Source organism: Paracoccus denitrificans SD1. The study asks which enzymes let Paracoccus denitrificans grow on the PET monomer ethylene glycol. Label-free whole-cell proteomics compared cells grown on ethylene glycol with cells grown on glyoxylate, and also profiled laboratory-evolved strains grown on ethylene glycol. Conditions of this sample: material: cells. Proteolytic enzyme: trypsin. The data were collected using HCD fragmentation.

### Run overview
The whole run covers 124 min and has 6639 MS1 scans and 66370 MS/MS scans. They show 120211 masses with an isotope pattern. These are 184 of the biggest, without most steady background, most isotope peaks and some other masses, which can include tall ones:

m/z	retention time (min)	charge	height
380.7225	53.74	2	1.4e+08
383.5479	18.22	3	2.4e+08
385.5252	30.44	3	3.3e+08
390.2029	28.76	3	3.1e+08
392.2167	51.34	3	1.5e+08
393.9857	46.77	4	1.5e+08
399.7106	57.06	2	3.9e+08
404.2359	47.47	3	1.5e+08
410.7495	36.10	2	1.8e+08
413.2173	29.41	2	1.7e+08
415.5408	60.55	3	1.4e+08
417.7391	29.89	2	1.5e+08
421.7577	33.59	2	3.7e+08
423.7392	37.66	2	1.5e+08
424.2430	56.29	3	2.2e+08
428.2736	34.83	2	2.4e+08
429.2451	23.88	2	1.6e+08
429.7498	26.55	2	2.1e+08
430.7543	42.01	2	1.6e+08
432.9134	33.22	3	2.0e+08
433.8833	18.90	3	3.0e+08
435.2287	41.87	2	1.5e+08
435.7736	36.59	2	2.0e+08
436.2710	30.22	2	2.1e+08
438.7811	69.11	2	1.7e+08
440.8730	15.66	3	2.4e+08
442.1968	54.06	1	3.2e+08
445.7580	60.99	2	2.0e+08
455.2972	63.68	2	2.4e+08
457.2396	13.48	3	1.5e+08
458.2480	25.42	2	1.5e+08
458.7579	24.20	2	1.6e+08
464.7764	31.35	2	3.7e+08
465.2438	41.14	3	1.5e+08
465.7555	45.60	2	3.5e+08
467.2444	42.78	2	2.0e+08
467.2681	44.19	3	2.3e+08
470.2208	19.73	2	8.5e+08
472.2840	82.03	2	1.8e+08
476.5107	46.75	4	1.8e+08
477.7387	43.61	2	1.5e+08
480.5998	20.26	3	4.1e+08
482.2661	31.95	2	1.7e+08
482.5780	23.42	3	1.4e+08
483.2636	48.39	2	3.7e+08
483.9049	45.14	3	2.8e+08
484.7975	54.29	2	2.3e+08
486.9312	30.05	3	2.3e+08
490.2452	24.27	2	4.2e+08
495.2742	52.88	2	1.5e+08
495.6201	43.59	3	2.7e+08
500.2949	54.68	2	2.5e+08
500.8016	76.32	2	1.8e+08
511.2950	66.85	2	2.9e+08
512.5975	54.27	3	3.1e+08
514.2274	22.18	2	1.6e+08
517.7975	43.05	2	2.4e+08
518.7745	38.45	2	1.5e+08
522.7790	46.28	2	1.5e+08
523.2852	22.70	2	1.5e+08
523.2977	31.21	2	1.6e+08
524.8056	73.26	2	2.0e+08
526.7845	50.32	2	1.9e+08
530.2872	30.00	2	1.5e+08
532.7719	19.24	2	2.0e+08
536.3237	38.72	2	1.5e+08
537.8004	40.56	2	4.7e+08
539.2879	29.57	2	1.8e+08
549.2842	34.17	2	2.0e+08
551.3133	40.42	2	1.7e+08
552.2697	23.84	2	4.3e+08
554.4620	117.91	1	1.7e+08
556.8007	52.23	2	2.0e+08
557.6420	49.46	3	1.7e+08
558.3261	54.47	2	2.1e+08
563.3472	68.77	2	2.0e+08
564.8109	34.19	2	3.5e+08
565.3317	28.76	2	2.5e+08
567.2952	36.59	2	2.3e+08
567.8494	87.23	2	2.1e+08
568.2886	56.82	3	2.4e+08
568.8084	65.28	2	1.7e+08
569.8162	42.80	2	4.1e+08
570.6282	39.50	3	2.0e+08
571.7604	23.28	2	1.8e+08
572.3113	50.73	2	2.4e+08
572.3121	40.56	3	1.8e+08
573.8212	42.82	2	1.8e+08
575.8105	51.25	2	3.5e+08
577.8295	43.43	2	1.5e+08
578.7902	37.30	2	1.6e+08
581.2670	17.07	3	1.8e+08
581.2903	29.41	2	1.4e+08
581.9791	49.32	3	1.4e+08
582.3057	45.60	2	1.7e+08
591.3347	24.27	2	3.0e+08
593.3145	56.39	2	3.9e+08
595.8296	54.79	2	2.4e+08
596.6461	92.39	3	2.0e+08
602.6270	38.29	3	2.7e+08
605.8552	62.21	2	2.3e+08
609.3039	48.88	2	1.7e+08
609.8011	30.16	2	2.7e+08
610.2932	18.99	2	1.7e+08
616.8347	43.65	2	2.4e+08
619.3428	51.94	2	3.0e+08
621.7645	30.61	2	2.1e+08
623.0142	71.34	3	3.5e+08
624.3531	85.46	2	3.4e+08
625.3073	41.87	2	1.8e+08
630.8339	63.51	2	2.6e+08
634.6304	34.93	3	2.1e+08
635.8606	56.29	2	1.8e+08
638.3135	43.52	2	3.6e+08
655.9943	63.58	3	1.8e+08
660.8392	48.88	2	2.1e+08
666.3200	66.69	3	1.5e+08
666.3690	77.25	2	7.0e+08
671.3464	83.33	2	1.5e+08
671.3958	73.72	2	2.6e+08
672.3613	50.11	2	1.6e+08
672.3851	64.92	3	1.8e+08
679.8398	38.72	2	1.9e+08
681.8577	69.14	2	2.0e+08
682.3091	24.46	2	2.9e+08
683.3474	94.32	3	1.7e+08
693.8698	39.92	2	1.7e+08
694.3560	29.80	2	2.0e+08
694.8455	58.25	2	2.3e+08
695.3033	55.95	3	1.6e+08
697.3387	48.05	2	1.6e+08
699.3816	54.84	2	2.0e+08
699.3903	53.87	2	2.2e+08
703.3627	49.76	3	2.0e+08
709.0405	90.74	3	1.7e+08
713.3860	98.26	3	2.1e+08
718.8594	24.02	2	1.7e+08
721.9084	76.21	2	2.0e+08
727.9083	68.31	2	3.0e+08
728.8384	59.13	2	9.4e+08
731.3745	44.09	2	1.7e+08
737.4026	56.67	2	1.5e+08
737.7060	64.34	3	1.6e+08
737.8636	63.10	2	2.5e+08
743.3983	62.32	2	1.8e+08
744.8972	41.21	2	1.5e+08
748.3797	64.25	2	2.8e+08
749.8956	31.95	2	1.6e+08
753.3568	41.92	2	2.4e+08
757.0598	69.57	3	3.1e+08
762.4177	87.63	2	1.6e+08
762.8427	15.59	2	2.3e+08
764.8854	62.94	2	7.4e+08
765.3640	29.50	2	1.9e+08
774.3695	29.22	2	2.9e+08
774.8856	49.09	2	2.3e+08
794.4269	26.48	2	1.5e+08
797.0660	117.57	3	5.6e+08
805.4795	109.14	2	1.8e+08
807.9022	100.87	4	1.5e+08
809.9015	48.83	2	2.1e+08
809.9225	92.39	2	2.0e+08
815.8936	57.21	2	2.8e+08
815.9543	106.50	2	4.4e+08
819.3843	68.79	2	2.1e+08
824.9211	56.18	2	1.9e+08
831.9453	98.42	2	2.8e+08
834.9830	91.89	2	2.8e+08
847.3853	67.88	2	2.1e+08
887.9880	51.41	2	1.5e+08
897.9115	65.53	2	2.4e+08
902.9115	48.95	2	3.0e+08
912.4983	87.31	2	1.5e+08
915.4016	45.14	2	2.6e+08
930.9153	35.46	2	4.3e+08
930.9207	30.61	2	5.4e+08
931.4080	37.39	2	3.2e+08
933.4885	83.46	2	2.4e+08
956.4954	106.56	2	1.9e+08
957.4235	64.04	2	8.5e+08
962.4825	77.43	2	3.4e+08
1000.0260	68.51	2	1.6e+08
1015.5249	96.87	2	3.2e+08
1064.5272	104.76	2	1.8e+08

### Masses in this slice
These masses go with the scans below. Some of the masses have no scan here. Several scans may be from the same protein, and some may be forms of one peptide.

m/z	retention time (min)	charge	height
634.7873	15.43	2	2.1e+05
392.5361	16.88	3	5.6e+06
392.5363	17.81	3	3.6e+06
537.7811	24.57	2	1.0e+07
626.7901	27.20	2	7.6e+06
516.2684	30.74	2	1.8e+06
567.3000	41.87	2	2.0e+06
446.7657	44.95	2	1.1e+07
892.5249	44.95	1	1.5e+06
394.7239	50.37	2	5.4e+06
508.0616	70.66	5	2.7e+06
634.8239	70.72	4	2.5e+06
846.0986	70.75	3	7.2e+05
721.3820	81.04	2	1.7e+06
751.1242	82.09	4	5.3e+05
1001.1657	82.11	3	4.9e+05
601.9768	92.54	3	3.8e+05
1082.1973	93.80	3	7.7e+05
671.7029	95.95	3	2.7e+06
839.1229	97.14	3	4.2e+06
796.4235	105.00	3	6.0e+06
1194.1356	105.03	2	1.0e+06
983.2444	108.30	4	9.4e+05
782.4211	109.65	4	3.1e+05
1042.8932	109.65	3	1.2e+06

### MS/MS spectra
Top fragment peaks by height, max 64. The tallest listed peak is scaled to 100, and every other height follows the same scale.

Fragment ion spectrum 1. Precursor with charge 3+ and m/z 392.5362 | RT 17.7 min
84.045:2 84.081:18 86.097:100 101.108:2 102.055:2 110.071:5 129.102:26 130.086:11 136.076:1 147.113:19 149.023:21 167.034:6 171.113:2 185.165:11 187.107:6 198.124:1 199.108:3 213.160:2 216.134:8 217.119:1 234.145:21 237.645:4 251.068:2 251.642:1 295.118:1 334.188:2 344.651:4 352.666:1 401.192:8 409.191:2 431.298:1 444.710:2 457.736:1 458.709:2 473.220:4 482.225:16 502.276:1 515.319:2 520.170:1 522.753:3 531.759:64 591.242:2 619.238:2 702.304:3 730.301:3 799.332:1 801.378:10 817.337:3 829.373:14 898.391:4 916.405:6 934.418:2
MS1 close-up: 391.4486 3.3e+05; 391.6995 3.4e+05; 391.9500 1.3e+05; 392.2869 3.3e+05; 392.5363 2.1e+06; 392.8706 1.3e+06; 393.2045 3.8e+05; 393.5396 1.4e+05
Shortlist:
1. DMAEAIGIDLK: 0.30
2. something unlisted: 0.70
From: Branched-chain amino acid ABC transporter permease (DI616_11865, A0A533I5Z7), if the peptide is right
Matched peaks: 84.045 imm(E-H2O); 84.081 imm(K-NH3); 86.097 imm(L/I); 101.108 imm(K); 102.055 imm(E); 129.102 y1-H2O; 130.086 y1-NH3; 147.113 y1; 801.378 b8; 898.391 b9-H2O; 916.405 b9

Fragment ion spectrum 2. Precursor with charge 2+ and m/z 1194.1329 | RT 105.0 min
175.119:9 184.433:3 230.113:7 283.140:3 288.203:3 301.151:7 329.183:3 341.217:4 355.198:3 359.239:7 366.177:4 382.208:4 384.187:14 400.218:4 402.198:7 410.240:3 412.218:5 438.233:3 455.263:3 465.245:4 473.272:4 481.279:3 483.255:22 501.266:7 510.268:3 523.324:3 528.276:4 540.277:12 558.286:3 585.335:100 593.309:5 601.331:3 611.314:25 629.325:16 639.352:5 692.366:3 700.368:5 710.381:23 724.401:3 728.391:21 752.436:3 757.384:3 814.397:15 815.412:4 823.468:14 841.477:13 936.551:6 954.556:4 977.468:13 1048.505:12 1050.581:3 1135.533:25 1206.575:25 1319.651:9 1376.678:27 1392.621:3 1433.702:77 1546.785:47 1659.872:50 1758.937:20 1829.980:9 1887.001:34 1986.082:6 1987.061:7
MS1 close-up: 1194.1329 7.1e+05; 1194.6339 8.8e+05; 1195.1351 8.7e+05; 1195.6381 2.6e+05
Shortlist:
1. TGAATVGAVILGGLASAYGGDPEAIR: 0.99
From: Peptidase M48, Ste24p (Pden_2172, A1B420)
Matched peaks: 175.119 y1; 230.113 b3; 283.140 b4-H2O; 288.203 y2; 301.151 b4; 329.183 int ATVG; 341.217 int GAVI; 359.239 y3; 384.187 b5-H2O; 402.198 b5; 473.272 a6; 483.255 b6-H2O; 501.266 b6; 540.277 b7-H2O; 558.286 b7; 585.335 y5; 601.331 a8; 611.314 b8-H2O; 629.325 b8; 700.368 y6; 710.381 b9-H2O; 728.391 b9; 757.384 y7; 814.397 y8; 823.468 b10-H2O; 841.477 b10; 936.551 b11-H2O; 954.556 b11; 977.468 y9; 1048.505 y10; 1135.533 y11; 1206.575 y12; 1319.651 y13; 1376.678 y14; 1433.702 y15; 1546.785 y16; 1659.872 y17; 1758.937 y18; 1829.980 y19; 1887.001 y20

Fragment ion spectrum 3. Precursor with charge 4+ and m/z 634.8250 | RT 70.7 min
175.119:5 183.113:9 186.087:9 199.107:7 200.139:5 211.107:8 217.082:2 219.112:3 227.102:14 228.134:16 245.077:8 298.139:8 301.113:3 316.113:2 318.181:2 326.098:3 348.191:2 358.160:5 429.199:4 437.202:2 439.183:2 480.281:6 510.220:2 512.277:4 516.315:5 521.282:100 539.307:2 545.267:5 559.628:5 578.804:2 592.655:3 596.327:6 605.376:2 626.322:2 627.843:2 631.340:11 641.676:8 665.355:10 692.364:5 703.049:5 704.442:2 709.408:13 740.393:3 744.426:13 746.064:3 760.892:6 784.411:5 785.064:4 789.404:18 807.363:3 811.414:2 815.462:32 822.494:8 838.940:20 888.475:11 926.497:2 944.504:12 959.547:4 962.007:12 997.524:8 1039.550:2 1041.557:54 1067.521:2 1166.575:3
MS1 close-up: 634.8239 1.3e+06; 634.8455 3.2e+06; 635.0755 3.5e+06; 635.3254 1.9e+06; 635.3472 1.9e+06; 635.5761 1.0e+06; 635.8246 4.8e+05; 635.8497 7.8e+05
Shortlist:
1. NADELAFVVGHEASHHILGHINR: 0.99
From: Peptidase M48, Ste24p (Pden_2172, A1B420)
Matched peaks: 175.119 y1; 186.087 b2; 301.113 b3; 316.113 int ADE; 318.181 int AFV; 358.160 int DEL; 429.199 int ADEL; 480.281 y8++; 539.307 y4; 559.628 y15+++; 592.655 y16+++; 596.327 y5; 627.843 y11++; 641.676 y17+++; 665.355 y18+++; 692.364 y12++; 703.049 y19+++; 709.408 y6; 746.064 y20+++; 760.892 y13++; 784.411 y21+++; 789.404 y14++; 822.494 y7; 838.940 y15++; 888.475 y16++; 959.547 y8; 962.007 y17++; 997.524 y18++
Looks chimeric with: LNPEALDELVR/2 at m/z 634.85, with 228.134 b2; 516.315 y4; 631.340 y5; 744.426 y6; 815.462 y7; 944.504 y8; 1041.557 y9

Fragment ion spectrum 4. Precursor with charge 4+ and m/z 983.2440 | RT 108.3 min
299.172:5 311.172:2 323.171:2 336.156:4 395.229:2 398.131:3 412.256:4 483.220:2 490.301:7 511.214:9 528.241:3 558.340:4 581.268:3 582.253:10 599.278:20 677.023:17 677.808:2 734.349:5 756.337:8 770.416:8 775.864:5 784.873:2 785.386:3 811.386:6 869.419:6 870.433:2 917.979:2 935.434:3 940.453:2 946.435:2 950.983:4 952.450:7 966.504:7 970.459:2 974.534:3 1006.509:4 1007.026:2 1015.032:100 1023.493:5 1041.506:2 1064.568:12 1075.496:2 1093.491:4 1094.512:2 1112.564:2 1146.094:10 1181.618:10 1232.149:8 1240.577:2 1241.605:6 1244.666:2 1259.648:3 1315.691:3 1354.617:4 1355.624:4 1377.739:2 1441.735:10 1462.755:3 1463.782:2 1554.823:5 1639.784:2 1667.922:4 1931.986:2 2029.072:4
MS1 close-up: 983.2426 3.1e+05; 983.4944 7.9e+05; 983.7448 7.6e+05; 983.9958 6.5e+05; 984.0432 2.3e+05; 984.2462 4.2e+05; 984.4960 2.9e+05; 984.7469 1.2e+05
Shortlist:
1. QGDNLAPYSFFNLTAYVPPQLMFASTSAKPDRPGTK: 0.99
From: Flavin reductase like domain-containing protein (Pden_3621, A1B844)
Matched peaks: 299.172 int NLA; 323.171 int PPQ; 336.156 int TAY; 398.131 b4-NH3; 511.214 b5-NH3; 528.241 b5; 558.340 y5; 581.268 b6-H2O; 582.253 b6-NH3; 599.278 b6; 677.023 y19+++; 756.337 int PYSFFN; 770.416 y7; 917.979 y17++; 946.435 b9; 966.504 y18++; 1006.509 y19-NH3++; 1015.032 y19++; 1064.568 y20++; 1075.496 b10-H2O; 1093.491 b10; 1146.094 y21++; 1181.618 y22++; 1232.149 y23++; 1240.577 b11; 1244.666 y12; 1315.691 y13; 1354.617 b12; 1355.624 b12 13C; 1462.755 y14; 1639.784 b15; 1931.986 y18; 2029.072 y19

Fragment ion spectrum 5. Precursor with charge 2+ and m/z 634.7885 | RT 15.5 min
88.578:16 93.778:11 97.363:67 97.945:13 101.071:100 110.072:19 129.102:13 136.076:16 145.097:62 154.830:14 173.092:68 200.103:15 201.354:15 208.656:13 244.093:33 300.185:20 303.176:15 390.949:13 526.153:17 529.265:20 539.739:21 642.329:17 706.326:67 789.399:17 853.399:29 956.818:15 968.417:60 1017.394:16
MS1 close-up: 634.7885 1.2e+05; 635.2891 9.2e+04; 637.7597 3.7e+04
Shortlist:
1. TAQDFGAQM[Oxidation]GAR: 0.90
From: Peptidase M48, Ste24p (Pden_2172, A1B420)
Matched peaks: 101.071 imm(Q); 145.097 a2; 173.092 b2; 303.176 y3; 539.739 y10-H2O++; 642.329 y7-CH4SO; 706.326 y7; 789.399 y8-CH4SO; 853.399 y8; 968.417 y9

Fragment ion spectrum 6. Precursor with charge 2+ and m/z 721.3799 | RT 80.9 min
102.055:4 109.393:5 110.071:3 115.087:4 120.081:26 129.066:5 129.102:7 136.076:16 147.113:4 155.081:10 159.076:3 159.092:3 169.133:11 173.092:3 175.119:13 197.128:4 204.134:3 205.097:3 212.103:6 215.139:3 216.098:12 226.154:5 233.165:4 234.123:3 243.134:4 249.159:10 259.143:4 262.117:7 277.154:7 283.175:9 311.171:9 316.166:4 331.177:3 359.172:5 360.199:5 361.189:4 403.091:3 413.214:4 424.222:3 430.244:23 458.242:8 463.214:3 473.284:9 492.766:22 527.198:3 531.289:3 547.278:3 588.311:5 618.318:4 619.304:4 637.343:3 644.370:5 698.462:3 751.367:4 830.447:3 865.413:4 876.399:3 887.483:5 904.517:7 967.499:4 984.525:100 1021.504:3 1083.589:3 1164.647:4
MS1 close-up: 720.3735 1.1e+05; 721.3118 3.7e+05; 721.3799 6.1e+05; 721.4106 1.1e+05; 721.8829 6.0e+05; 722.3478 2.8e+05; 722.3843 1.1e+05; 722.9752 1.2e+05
Shortlist:
1. FGGPVPGWLEQVR: 0.99
From: Monooxygenase, FAD-binding protein (Pden_0546, A1AZG4)
Matched peaks: 102.055 imm(E); 120.081 imm(F); 155.081 int GP; 159.092 imm(W); 169.133 int PV-CO; 175.119 y1; 197.128 int PV; 205.097 b2; 212.103 int GGP; 215.139 int LE-CO; 234.123 a3; 243.134 int LE; 262.117 b3; 311.171 int GGPV; 331.177 a4; 359.172 b4; 430.244 a5; 458.242 b5; 492.766 y8++; 531.289 y4; 644.370 y5; 830.447 y6; 887.483 y7; 967.499 y8-NH3; 984.525 y8; 1083.589 y9

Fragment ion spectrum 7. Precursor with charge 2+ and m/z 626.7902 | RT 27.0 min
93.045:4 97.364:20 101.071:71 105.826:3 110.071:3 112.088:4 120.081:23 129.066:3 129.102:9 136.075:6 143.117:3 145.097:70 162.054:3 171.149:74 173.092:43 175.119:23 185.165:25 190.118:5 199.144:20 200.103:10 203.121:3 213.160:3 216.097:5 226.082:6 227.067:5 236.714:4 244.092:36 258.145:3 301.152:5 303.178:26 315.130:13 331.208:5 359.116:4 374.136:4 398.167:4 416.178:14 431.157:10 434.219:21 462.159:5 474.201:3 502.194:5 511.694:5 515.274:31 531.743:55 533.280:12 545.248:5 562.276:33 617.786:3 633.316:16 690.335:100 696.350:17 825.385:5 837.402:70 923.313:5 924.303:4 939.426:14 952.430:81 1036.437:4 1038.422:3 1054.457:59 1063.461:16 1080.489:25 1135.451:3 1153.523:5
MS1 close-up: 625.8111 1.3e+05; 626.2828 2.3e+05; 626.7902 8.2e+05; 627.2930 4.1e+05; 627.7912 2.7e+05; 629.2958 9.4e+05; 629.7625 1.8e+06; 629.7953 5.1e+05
Relative to scan 5, this peptide measures about 16.00 Da lighter. Shared peaks include that scan's b2 and y3. Shifted by that mass: scan 5's y7 to 690.335, y8 to 837.402, y9 to 952.430.
Shortlist:
1. TAQDFGAQMGAR: 0.99
From: Peptidase M48, Ste24p (Pden_2172, A1B420)
Matched peaks: 101.071 imm(Q); 112.088 imm(R-NH3); 120.081 imm(F); 129.066 int GA; 145.097 a2; 173.092 b2; 175.119 y1; 200.103 int AQ; 216.097 int QD-CO; 244.092 int QD; 301.152 b3; 303.178 y3; 315.130 int AQD; 398.167 b4-H2O; 416.178 b4; 434.219 y4; 531.743 y10-H2O++; 545.248 y5-NH3; 562.276 y5; 617.786 parent-H2O++; 633.316 y6; 690.335 y7; 837.402 y8; 952.430 y9; 1063.461 y10-NH3; 1080.489 y10

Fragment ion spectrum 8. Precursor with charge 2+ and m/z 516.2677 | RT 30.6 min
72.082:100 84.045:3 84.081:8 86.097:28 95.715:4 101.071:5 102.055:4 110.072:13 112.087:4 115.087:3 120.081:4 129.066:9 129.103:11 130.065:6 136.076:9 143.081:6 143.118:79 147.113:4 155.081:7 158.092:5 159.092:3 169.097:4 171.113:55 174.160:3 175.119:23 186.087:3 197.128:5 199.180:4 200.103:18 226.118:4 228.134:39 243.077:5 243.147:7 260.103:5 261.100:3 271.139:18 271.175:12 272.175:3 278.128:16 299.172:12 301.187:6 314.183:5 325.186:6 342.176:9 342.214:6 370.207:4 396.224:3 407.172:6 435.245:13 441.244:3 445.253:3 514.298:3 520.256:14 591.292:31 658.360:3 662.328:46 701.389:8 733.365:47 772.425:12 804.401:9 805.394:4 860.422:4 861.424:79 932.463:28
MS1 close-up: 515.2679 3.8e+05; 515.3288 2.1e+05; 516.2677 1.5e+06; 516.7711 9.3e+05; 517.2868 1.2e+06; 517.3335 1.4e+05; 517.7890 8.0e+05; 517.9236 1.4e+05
Shortlist:
1. VAGAAAALECR: 0.90
From: Flavin reductase like domain-containing protein (Pden_3621, A1B844)
Matched peaks: 72.082 imm(V); 84.045 imm(E-H2O); 86.097 imm(L/I); 101.071 int AG-CO; 102.055 imm(E); 112.087 imm(R-NH3); 115.087 int AA-CO; 129.066 int AG; 143.081 int AA; 143.118 a2; 158.092 y1-NH3; 171.113 b2; 175.119 y1; 200.103 int AGA; 228.134 b3; 261.100 y2-NH3; 271.139 int AGAA; 271.175 a4; 278.128 y2; 299.172 b4; 342.214 a5; 370.207 b5; 407.172 y3; 441.244 b6; 520.256 y4; 591.292 y5; 662.328 y6; 733.365 y7; 804.401 y8; 861.424 y9; 932.463 y10

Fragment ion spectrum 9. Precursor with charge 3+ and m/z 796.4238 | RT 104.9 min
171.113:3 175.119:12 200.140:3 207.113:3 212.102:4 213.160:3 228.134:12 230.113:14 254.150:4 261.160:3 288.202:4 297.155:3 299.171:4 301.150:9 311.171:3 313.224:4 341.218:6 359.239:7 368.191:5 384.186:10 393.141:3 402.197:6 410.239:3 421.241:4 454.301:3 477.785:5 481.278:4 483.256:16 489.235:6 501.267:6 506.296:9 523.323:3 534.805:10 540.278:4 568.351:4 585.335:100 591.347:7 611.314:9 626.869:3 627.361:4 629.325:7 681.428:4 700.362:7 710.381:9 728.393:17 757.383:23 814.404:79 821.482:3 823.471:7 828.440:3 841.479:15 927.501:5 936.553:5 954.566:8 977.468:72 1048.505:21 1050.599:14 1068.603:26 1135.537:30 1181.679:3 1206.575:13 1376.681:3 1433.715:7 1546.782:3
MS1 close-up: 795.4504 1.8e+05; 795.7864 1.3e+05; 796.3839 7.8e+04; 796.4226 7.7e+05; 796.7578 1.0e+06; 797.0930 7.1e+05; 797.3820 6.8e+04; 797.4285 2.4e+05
The same neutral mass as scan 2, in a different charge state and at about the same time. Recurring here: scan 2's y7, y8, y9, y10, y11, y12, y14 and y16.
Shortlist:
1. TGAATVGAVILGGLASAYGGDPEAIR: 0.99
From: Peptidase M48, Ste24p (Pden_2172, A1B420)
Matched peaks: 171.113 int AV; 175.119 y1; 212.102 b3-H2O; 213.160 int VI; 228.134 int VGA; 230.113 b3; 288.202 y2; 299.171 int GGLA; 301.150 b4; 341.218 int GAVI; 359.239 y3; 384.186 b5-H2O; 393.141 int YGGD; 402.197 b5; 483.256 b6-H2O; 489.235 y9++; 501.267 b6; 540.278 b7-H2O; 585.335 y5; 611.314 b8-H2O; 629.325 b8; 700.362 y6; 710.381 b9-H2O; 728.393 b9; 757.383 y7; 814.404 y8; 823.471 b10-H2O; 841.479 b10; 936.553 b11-H2O; 954.566 b11; 977.468 y9; 1048.505 y10; 1050.599 b13-H2O; 1068.603 b13; 1135.537 y11; 1181.679 b14; 1206.575 y12; 1376.681 y14; 1546.782 y16

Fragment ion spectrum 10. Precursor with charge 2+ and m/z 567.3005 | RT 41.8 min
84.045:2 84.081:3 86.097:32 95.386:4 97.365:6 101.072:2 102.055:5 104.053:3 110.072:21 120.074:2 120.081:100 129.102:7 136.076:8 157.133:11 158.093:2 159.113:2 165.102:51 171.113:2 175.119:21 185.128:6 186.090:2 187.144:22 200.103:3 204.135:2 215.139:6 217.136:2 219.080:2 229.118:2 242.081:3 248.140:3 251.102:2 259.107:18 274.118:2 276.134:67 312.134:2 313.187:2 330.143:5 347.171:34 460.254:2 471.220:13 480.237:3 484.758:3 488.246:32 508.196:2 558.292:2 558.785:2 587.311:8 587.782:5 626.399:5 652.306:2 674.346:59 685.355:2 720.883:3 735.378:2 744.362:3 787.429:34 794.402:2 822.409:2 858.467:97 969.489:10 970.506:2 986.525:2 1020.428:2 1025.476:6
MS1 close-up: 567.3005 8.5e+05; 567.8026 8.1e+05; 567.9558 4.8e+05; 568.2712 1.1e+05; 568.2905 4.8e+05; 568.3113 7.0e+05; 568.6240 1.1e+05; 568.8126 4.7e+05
Shortlist:
1. FQAISVPSER: 0.99
From: Monooxygenase, FAD-binding protein (Pden_0546, A1AZG4)
Matched peaks: 84.045 imm(E-H2O); 86.097 imm(L/I); 101.072 imm(Q); 102.055 imm(E); 120.081 imm(F); 157.133 int AI-CO; 158.093 y1-NH3; 175.119 y1; 185.128 int AI; 200.103 int QA; 248.140 a2; 259.107 b2-NH3; 276.134 b2; 313.187 int QAI; 330.143 b3-NH3; 347.171 b3; 460.254 b4; 471.220 y4-NH3; 484.758 y9-H2O++; 488.246 y4; 558.292 parent-H2O++; 558.785 parent-NH3++; 587.311 y5; 674.346 y6; 787.429 y7; 858.467 y8; 986.525 y9

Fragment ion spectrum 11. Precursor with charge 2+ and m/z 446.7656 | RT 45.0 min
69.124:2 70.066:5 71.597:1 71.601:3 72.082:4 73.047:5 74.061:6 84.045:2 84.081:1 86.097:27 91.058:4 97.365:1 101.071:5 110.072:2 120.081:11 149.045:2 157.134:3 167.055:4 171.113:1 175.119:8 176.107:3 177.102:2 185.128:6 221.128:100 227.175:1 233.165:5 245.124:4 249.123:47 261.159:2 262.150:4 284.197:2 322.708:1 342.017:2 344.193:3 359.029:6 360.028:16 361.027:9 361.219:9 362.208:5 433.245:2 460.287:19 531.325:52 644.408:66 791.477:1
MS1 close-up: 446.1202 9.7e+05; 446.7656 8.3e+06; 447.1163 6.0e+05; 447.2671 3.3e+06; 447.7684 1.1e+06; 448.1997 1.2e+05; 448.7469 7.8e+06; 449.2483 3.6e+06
Shortlist:
1. TFIAVVSR: 0.99
From: Peptidase M48, Ste24p (Pden_2172, A1B420)
Matched peaks: 72.082 imm(V); 74.061 a1; 86.097 imm(L/I); 120.081 imm(F); 157.134 int IA-CO; 171.113 int AV; 175.119 y1; 185.128 int IA; 221.128 a2; 233.165 int FI-CO; 245.124 y2-NH3; 249.123 b2; 261.159 int FI; 262.150 y2; 284.197 int IAV; 322.708 y6++; 344.193 b3-H2O; 361.219 y3; 362.208 b3; 433.245 b4; 460.287 y4; 531.325 y5; 644.408 y6; 791.477 y7

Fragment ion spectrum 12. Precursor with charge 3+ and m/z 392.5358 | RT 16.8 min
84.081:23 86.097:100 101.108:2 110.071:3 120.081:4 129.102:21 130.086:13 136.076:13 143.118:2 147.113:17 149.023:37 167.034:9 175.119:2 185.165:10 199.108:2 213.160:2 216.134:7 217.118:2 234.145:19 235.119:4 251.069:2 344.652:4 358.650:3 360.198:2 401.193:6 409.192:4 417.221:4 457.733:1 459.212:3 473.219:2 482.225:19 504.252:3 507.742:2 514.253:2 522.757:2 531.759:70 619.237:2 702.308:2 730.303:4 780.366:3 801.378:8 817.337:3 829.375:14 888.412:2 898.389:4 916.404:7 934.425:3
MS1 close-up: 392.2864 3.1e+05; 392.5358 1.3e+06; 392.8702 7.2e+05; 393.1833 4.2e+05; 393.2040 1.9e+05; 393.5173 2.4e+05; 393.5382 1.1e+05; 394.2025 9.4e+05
Shortlist: unknown

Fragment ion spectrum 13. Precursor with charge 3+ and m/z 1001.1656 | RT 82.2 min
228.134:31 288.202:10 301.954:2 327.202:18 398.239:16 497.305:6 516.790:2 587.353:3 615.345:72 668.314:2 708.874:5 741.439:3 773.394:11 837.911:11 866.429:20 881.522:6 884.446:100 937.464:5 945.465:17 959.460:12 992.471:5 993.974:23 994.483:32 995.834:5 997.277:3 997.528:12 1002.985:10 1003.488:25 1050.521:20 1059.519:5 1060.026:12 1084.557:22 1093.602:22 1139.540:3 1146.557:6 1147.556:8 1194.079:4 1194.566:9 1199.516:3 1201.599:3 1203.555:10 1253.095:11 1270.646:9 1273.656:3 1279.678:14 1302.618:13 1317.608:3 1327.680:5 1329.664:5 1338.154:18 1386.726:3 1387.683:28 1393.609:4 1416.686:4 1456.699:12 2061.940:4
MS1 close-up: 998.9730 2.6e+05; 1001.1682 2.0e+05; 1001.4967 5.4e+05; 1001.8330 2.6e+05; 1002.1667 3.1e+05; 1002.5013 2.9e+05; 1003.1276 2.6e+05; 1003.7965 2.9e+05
Shortlist:
1. NIVAVVERPDWHEEGWSIPGDPTELR: 0.99
From: Monooxygenase, FAD-binding protein (Pden_0546, A1AZG4)
Matched peaks: 228.134 b2; 288.202 y2; 327.202 b3; 398.239 b4; 497.305 b5; 615.345 y5; 708.874 b12++; 773.394 b13++; 837.911 b14++; 866.429 b15++; 881.522 b8; 884.446 y8; 959.460 b16++; 993.974 b17-H2O++; 994.483 b17-NH3++; 997.528 y9; 1002.985 b17++; 1050.521 b18-H2O++; 1059.519 b18++; 1060.026 b18++ 13C; 1084.557 y10; 1093.602 b10; 1194.079 b21++; 1194.566 y20-H2O++; 1203.555 y20++; 1253.095 y21++; 1270.646 y11; 1279.678 b11; 1302.618 y22++; 1327.680 y12; 1338.154 y23++; 1387.683 y24++; 1456.699 y13

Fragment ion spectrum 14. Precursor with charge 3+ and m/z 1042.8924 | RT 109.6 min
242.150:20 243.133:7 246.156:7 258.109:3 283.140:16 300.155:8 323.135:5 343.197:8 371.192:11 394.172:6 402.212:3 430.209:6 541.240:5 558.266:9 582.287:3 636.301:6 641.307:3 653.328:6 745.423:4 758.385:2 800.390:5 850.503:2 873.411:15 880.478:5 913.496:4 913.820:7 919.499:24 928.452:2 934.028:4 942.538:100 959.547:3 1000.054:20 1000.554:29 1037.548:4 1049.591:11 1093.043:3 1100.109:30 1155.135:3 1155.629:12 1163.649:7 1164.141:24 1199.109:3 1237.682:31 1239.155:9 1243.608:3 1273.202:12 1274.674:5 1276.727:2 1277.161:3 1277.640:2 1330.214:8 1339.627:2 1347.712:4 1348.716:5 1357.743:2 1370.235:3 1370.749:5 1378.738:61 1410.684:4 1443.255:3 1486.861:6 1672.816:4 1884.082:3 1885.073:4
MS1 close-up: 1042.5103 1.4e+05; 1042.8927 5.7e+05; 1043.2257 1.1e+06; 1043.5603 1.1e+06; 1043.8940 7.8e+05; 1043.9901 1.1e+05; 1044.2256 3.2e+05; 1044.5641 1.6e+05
Shortlist:
1. AGLEPNAFQTVDPSGRPIIGFTLSLIGEAR: 0.99
From: Peptidase M48, Ste24p (Pden_2172, A1B420)
Matched peaks: 242.150 b3; 243.133 int LE; 246.156 y2; 258.109 int GEA; 283.140 int PNA; 300.155 int GLE; 343.197 a4; 371.192 b4; 430.209 int PNAF; 558.266 int PNAFQ; 582.287 b6; 636.301 b7-NH3; 653.328 b7; 745.423 y7; 800.390 b8; 850.503 y16++; 928.452 b9; 934.028 y18-NH3++; 942.538 y18++; 959.547 y9; 1000.054 y19++; 1000.554 y19++ 13C; 1049.591 y20++; 1100.109 y21++; 1155.135 y22-H2O++; 1155.629 y22-NH3++; 1163.649 y11; 1164.141 y22++; 1237.682 y23++; 1243.608 b12; 1273.202 y24++; 1276.727 y12; 1330.214 y25++; 1370.235 y26-NH3++; 1378.738 y26++; 1443.255 y27++; 1486.861 y14; 1884.082 y18; 1885.073 y18 13C

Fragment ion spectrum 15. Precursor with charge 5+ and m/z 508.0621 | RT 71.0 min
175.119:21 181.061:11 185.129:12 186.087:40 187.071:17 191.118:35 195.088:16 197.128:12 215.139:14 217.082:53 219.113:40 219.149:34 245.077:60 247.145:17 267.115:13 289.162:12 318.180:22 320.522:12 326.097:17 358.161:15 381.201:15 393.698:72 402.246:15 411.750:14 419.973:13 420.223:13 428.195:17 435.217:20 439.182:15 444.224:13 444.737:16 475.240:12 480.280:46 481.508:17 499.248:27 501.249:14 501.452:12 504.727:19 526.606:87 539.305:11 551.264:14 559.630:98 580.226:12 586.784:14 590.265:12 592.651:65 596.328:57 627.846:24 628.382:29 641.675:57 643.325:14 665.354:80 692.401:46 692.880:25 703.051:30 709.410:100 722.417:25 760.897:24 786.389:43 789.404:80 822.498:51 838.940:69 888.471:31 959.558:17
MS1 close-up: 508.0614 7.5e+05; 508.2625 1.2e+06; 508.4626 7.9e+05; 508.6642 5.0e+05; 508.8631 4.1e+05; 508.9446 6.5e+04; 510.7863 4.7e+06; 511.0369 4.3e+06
Same neutral mass as scan 3, at another charge and at about the same time. Recurring here: scan 3's y14++, y15++, y15+++, y16++, y16+++, y17+++, y18+++ and y19+++.
Shortlist:
1. NADELAFVVGHEASHHILGHINR: 0.99
From: Peptidase M48, Ste24p (Pden_2172, A1B420)
Matched peaks: 175.119 y1; 185.129 int LA; 186.087 b2; 187.071 int AD; 191.118 int AF-CO; 195.088 int GH; 217.082 int DE-CO; 219.113 int AF; 219.149 int FV-CO; 245.077 int DE; 247.145 int FV; 289.162 y2; 318.180 int AFV; 320.522 y8+++; 358.161 int DEL; 402.246 y3; 411.750 y7++; 475.240 int SHHI; 480.280 y8++; 526.606 y14+++; 539.305 y4; 559.630 y15+++; 592.651 y16+++; 596.328 y5; 627.846 y11++; 641.675 y17+++; 665.354 y18+++; 703.051 y19+++; 709.410 y6; 760.897 y13++; 789.404 y14++; 822.498 y7; 838.940 y15++; 888.471 y16++; 959.558 y8

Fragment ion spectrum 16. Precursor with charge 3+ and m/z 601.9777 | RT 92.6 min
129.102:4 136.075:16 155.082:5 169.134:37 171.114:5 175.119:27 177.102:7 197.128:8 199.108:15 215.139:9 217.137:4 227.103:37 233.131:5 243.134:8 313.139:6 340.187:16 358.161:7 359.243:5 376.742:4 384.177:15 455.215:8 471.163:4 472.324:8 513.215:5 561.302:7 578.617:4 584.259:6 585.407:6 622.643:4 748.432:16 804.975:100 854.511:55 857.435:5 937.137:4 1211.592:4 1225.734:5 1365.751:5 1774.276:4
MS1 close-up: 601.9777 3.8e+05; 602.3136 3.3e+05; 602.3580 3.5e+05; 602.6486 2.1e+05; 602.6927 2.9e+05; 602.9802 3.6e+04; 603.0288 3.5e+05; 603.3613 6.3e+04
Shortlist: no reliable match

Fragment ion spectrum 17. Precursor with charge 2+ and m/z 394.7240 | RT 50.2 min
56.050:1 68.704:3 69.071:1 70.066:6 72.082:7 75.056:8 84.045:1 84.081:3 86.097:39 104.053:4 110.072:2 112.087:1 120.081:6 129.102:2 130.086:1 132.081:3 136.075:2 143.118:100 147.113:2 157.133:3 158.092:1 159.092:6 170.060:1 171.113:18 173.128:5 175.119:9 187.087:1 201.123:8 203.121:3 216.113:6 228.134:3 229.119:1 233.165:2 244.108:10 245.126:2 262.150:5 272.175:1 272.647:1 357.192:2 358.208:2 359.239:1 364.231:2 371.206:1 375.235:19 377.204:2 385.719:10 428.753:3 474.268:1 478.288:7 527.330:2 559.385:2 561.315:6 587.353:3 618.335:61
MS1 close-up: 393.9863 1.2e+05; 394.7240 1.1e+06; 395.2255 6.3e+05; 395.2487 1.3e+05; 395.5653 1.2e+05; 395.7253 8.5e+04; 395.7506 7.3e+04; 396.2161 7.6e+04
Shortlist:
1. GIGWLSR: 0.99
From: Flavin reductase like domain-containing protein (Pden_3621, A1B844)
Matched peaks: 86.097 imm(L/I); 112.087 imm(R-NH3); 143.118 a2; 158.092 y1-NH3; 159.092 imm(W); 171.113 b2; 173.128 int LS-CO; 175.119 y1; 201.123 int LS; 216.113 int GW-CO; 228.134 b3; 244.108 int GW; 245.126 y2-NH3; 262.150 y2; 272.647 y4-NH3++; 357.192 int IGW; 358.208 y3-NH3; 375.235 y3; 385.719 parent-H2O++; 561.315 y4; 618.335 y5

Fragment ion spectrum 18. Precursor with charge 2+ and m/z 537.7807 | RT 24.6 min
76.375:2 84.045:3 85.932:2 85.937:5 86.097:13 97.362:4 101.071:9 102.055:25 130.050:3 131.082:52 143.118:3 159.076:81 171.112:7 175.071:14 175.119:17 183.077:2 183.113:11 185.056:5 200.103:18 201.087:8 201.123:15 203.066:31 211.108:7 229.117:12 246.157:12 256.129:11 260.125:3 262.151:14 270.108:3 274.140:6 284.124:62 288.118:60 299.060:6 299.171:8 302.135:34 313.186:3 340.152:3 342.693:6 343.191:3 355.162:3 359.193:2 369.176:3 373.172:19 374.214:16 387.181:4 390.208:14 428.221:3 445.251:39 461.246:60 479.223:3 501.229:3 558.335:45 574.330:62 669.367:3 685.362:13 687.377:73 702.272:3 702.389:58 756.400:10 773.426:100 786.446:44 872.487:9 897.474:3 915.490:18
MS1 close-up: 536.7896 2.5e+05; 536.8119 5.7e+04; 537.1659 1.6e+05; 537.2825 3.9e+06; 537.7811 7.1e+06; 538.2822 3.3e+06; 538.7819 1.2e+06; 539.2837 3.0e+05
Shortlist:
1. DSVAQIAQSR: 0.99
From: Flavin reductase like domain-containing protein (Pden_3621, A1B844)
Matched peaks: 84.045 imm(Q-NH3); 86.097 imm(L/I); 101.071 imm(Q); 143.118 int VA-CO; 171.112 int VA; 175.071 a2; 175.119 y1; 185.056 b2-H2O; 200.103 int AQ; 203.066 b2; 262.151 y2; 274.140 a3; 284.124 b3-H2O; 299.171 int VAQ; 302.135 b3; 313.186 int AQI; 342.693 y6-H2O++; 355.162 b4-H2O; 373.172 b4; 390.208 y3; 461.246 y4; 501.229 b5; 574.330 y5; 702.389 y6; 756.400 y7-NH3; 773.426 y7; 872.487 y8

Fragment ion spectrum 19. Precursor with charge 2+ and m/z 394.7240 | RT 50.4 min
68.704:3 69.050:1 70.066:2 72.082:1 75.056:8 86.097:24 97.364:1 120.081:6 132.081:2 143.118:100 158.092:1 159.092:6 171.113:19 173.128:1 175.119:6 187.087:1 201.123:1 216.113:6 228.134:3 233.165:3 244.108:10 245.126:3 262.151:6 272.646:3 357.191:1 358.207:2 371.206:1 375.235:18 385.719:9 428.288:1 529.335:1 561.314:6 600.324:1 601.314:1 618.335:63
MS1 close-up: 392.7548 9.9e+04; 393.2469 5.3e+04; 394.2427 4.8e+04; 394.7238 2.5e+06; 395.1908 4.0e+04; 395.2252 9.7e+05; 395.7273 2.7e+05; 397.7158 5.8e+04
Same precursor as scan 17 and at about the same time. The peaks in common include that scan's b2, b3, y1, y2, y3, y4 and y5.
Shortlist:
1. GIGWLSR: 0.99
From: Flavin reductase like domain-containing protein (Pden_3621, A1B844)
Matched peaks: 86.097 imm(L/I); 143.118 a2; 158.092 y1-NH3; 159.092 imm(W); 171.113 b2; 173.128 int LS-CO; 175.119 y1; 201.123 int LS; 216.113 int GW-CO; 228.134 b3; 244.108 int GW; 245.126 y2-NH3; 262.151 y2; 272.646 y4-NH3++; 357.191 int IGW; 358.207 y3-NH3; 375.235 y3; 385.719 parent-H2O++; 561.314 y4; 600.324 y5-H2O; 601.314 y5-NH3; 618.335 y5

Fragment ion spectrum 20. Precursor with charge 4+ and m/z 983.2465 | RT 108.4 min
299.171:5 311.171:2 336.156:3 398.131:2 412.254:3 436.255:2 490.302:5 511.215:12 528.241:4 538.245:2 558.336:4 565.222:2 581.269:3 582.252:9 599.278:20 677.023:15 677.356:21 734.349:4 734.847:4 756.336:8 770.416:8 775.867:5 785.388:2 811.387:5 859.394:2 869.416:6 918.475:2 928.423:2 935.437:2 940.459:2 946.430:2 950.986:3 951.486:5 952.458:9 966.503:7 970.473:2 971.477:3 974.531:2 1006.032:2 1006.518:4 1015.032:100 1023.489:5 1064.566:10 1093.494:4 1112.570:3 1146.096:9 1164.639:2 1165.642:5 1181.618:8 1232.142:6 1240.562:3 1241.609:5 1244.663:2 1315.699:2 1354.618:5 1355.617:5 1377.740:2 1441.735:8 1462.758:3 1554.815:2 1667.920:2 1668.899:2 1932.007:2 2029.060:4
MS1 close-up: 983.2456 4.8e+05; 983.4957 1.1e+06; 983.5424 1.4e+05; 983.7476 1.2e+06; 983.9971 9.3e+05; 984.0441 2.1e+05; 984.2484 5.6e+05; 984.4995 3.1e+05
The same precursor as scan 4 and at about the same time. Shared peaks include that scan's y18++, y19, y19++, y19+++, y20++, y21++, y22++ and y23++.
Shortlist:
1. QGDNLAPYSFFNLTAYVPPQLMFASTSAKPDRPGTK: 0.99
From: Flavin reductase like domain-containing protein (Pden_3621, A1B844)
Matched peaks: 299.171 int NLA; 336.156 int TAY; 398.131 b4-NH3; 436.255 int PPQL; 511.215 b5-NH3; 528.241 b5; 558.336 y5; 581.269 b6-H2O; 582.252 b6-NH3; 599.278 b6; 677.023 y19+++; 677.356 y19+++ 13C; 756.336 int PYSFFN; 770.416 y7; 859.394 b8; 928.423 b9-H2O; 946.430 b9; 966.503 y18++; 1006.032 y19-H2O++; 1006.518 y19-NH3++; 1015.032 y19++; 1064.566 y20++; 1093.494 b10; 1146.096 y21++; 1181.618 y22++; 1232.142 y23++; 1240.562 b11; 1244.663 y12; 1315.699 y13; 1354.618 b12; 1355.617 b12 13C; 1462.758 y14; 1932.007 y18; 2029.060 y19

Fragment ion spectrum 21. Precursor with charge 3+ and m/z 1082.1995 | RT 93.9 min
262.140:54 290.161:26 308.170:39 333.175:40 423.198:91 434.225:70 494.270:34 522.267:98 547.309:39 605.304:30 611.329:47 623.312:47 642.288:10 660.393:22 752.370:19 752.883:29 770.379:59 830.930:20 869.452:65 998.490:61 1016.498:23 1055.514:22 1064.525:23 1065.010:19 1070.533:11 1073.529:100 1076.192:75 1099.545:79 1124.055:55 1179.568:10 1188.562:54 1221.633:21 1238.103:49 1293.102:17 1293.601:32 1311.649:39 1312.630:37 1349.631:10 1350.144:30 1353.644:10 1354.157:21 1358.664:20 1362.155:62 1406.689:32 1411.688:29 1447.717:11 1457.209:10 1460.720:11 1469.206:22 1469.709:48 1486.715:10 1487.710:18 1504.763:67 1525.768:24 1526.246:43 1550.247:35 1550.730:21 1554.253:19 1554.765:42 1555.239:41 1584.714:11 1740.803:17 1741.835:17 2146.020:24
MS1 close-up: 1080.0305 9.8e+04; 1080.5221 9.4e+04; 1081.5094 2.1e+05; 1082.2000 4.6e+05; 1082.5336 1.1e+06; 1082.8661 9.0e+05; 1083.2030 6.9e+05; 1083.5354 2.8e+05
Shortlist: unidentified

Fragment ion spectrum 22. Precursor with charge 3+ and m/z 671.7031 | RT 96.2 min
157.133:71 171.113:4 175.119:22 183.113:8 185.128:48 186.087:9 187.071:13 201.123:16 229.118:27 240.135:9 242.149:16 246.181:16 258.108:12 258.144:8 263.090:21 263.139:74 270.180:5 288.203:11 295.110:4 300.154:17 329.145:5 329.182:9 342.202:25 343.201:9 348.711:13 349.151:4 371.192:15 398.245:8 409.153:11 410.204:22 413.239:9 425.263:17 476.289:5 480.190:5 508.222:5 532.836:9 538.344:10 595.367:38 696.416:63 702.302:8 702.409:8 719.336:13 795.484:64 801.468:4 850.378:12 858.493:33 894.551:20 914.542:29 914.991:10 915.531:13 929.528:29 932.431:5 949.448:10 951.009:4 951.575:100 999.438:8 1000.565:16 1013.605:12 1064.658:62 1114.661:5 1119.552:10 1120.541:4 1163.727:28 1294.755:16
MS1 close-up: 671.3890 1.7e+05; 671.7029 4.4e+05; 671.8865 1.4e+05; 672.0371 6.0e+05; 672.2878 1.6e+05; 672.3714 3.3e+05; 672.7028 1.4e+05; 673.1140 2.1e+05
Shortlist:
1. LAGEANYMVLGVVTGIHLR: 0.99
From: Flavin reductase like domain-containing protein (Pden_3621, A1B844)
Matched peaks: 157.133 a2; 171.113 int LG; 175.119 y1; 183.113 int VT-H2O; 185.128 b2; 186.087 int AN; 187.071 int GE; 201.123 int VT; 240.135 int VTG-H2O; 242.149 b3; 258.108 int AGE; 258.144 int VTG; 270.180 int VLG; 288.203 y2; 295.110 int YM; 329.145 int AGEA; 348.711 y6++; 349.151 int ANY; 371.192 b4; 398.245 y7++; 409.153 int NYM; 425.263 y3; 476.289 y9++; 480.190 int ANYM; 508.222 int NYMV; 532.836 y10++; 538.344 y4; 595.367 y5; 696.416 y6; 719.336 b7; 795.484 y7; 850.378 b8; 894.551 y8; 914.991 y17++; 949.448 b9; 951.575 y9; 1064.658 y10; 1119.552 b11; 1163.727 y11; 1294.755 y12

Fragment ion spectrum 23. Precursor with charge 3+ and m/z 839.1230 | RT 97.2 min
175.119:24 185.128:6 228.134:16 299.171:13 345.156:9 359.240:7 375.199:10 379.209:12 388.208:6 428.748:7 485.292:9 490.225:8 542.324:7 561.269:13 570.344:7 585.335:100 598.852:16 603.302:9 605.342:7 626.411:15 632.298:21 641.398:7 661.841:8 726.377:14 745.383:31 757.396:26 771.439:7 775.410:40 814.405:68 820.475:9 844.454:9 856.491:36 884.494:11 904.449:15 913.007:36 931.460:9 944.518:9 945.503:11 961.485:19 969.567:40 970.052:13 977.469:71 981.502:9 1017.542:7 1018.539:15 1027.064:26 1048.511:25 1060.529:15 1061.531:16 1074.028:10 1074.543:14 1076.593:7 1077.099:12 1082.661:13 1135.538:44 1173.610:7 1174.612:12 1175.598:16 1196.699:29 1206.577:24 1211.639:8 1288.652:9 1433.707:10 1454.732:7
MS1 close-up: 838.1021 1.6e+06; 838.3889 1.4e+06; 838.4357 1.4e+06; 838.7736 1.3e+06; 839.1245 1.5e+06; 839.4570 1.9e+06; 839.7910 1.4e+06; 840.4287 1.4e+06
Against scan 2, the neutral mass is about 128.10 Da heavier. The peaks in common include that scan's y3, y5, y8, y9, y10, y11, y12 and y15. Shifted by that mass: that scan's b9 to 856.491 (b10 here), b10 to 969.567 (b11 here), b11 to 1082.661 (b12 here).
Shortlist:
1. KTGAATVGAVILGGLASAYGGDPEAIR: 0.99
From: Peptidase M48, Ste24p (Pden_2172, A1B420)
Matched peaks: 175.119 y1; 185.128 int LA; 228.134 int VGA; 299.171 int GGLA; 359.240 y3; 379.209 b9++; 428.748 b10++; 485.292 b11++; 570.344 b13++; 585.335 y5; 598.852 b14++; 814.405 y8; 856.491 b10; 969.567 b11; 977.469 y9; 1048.511 y10; 1082.661 b12; 1135.538 y11; 1196.699 b14; 1206.577 y12; 1433.707 y15

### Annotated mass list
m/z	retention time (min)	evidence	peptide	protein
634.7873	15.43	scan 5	TAQDFGAQM[Oxidation]GAR	Peptidase M48, Ste24p (A1B420)
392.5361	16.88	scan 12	unlabelled	-
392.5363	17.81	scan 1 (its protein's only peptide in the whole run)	DMAEAIGIDLK (only a guess)	Branched-chain amino acid ABC transporter permease (A0A533I5Z7), if the peptide is right (rests on one peptide)
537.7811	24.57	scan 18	DSVAQIAQSR	Flavin reductase like domain-containing protein (A1B844)
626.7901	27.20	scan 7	TAQDFGAQMGAR	Peptidase M48, Ste24p (A1B420)
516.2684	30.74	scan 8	VAGAAAALECR	Flavin reductase like domain-containing protein (A1B844)
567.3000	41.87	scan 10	FQAISVPSER	Monooxygenase, FAD-binding protein (A1AZG4)
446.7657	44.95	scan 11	TFIAVVSR	Peptidase M48, Ste24p (A1B420)
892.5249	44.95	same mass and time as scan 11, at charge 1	TFIAVVSR	Peptidase M48, Ste24p (A1B420)
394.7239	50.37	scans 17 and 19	GIGWLSR	Flavin reductase like domain-containing protein (A1B844)
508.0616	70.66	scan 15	NADELAFVVGHEASHHILGHINR	Peptidase M48, Ste24p (A1B420)
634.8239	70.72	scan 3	NADELAFVVGHEASHHILGHINR	Peptidase M48, Ste24p (A1B420)
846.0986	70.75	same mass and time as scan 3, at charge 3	NADELAFVVGHEASHHILGHINR	Peptidase M48, Ste24p (A1B420)
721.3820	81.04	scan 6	FGGPVPGWLEQVR	Monooxygenase, FAD-binding protein (A1AZG4)
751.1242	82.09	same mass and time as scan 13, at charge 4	NIVAVVERPDWHEEGWSIPGDPTELR	Monooxygenase, FAD-binding protein (A1AZG4)
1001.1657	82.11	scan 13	NIVAVVERPDWHEEGWSIPGDPTELR	Monooxygenase, FAD-binding protein (A1AZG4)
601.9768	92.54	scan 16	unlabelled	-
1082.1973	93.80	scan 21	unlabelled	-
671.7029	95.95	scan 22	LAGEANYMVLGVVTGIHLR	Flavin reductase like domain-containing protein (A1B844)
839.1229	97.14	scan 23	KTGAATVGAVILGGLASAYGGDPEAIR	Peptidase M48, Ste24p (A1B420)
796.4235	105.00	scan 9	TGAATVGAVILGGLASAYGGDPEAIR	Peptidase M48, Ste24p (A1B420)
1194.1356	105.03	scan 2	TGAATVGAVILGGLASAYGGDPEAIR	Peptidase M48, Ste24p (A1B420)
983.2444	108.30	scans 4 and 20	QGDNLAPYSFFNLTAYVPPQLMFASTSAKPDRPGTK	Flavin reductase like domain-containing protein (A1B844)
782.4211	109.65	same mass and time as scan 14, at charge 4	AGLEPNAFQTVDPSGRPIIGFTLSLIGEAR	Peptidase M48, Ste24p (A1B420)
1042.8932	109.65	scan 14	AGLEPNAFQTVDPSGRPIIGFTLSLIGEAR	Peptidase M48, Ste24p (A1B420)

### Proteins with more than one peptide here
- Scans 2, 3, 5, 7, 9, 11, 14, 15 and 23: 6 peptides of Peptidase M48, Ste24p (Pden_2172, A1B420). These scans cover residues 71-78 and 107-198 of its 267 residues.
- Scans 4, 8, 17, 18, 19, 20 and 22: 5 peptides of Flavin reductase like domain-containing protein (Pden_3621, A1B844). These scans cover residues 56-101, 148-158, 165-183 and 196-202 of its 220 residues.
- Scans 6, 10 and 13: 3 peptides of Monooxygenase, FAD-binding protein (Pden_0546, A1AZG4). These scans cover residues 67-76, 202-227 and 233-245 of its 373 residues.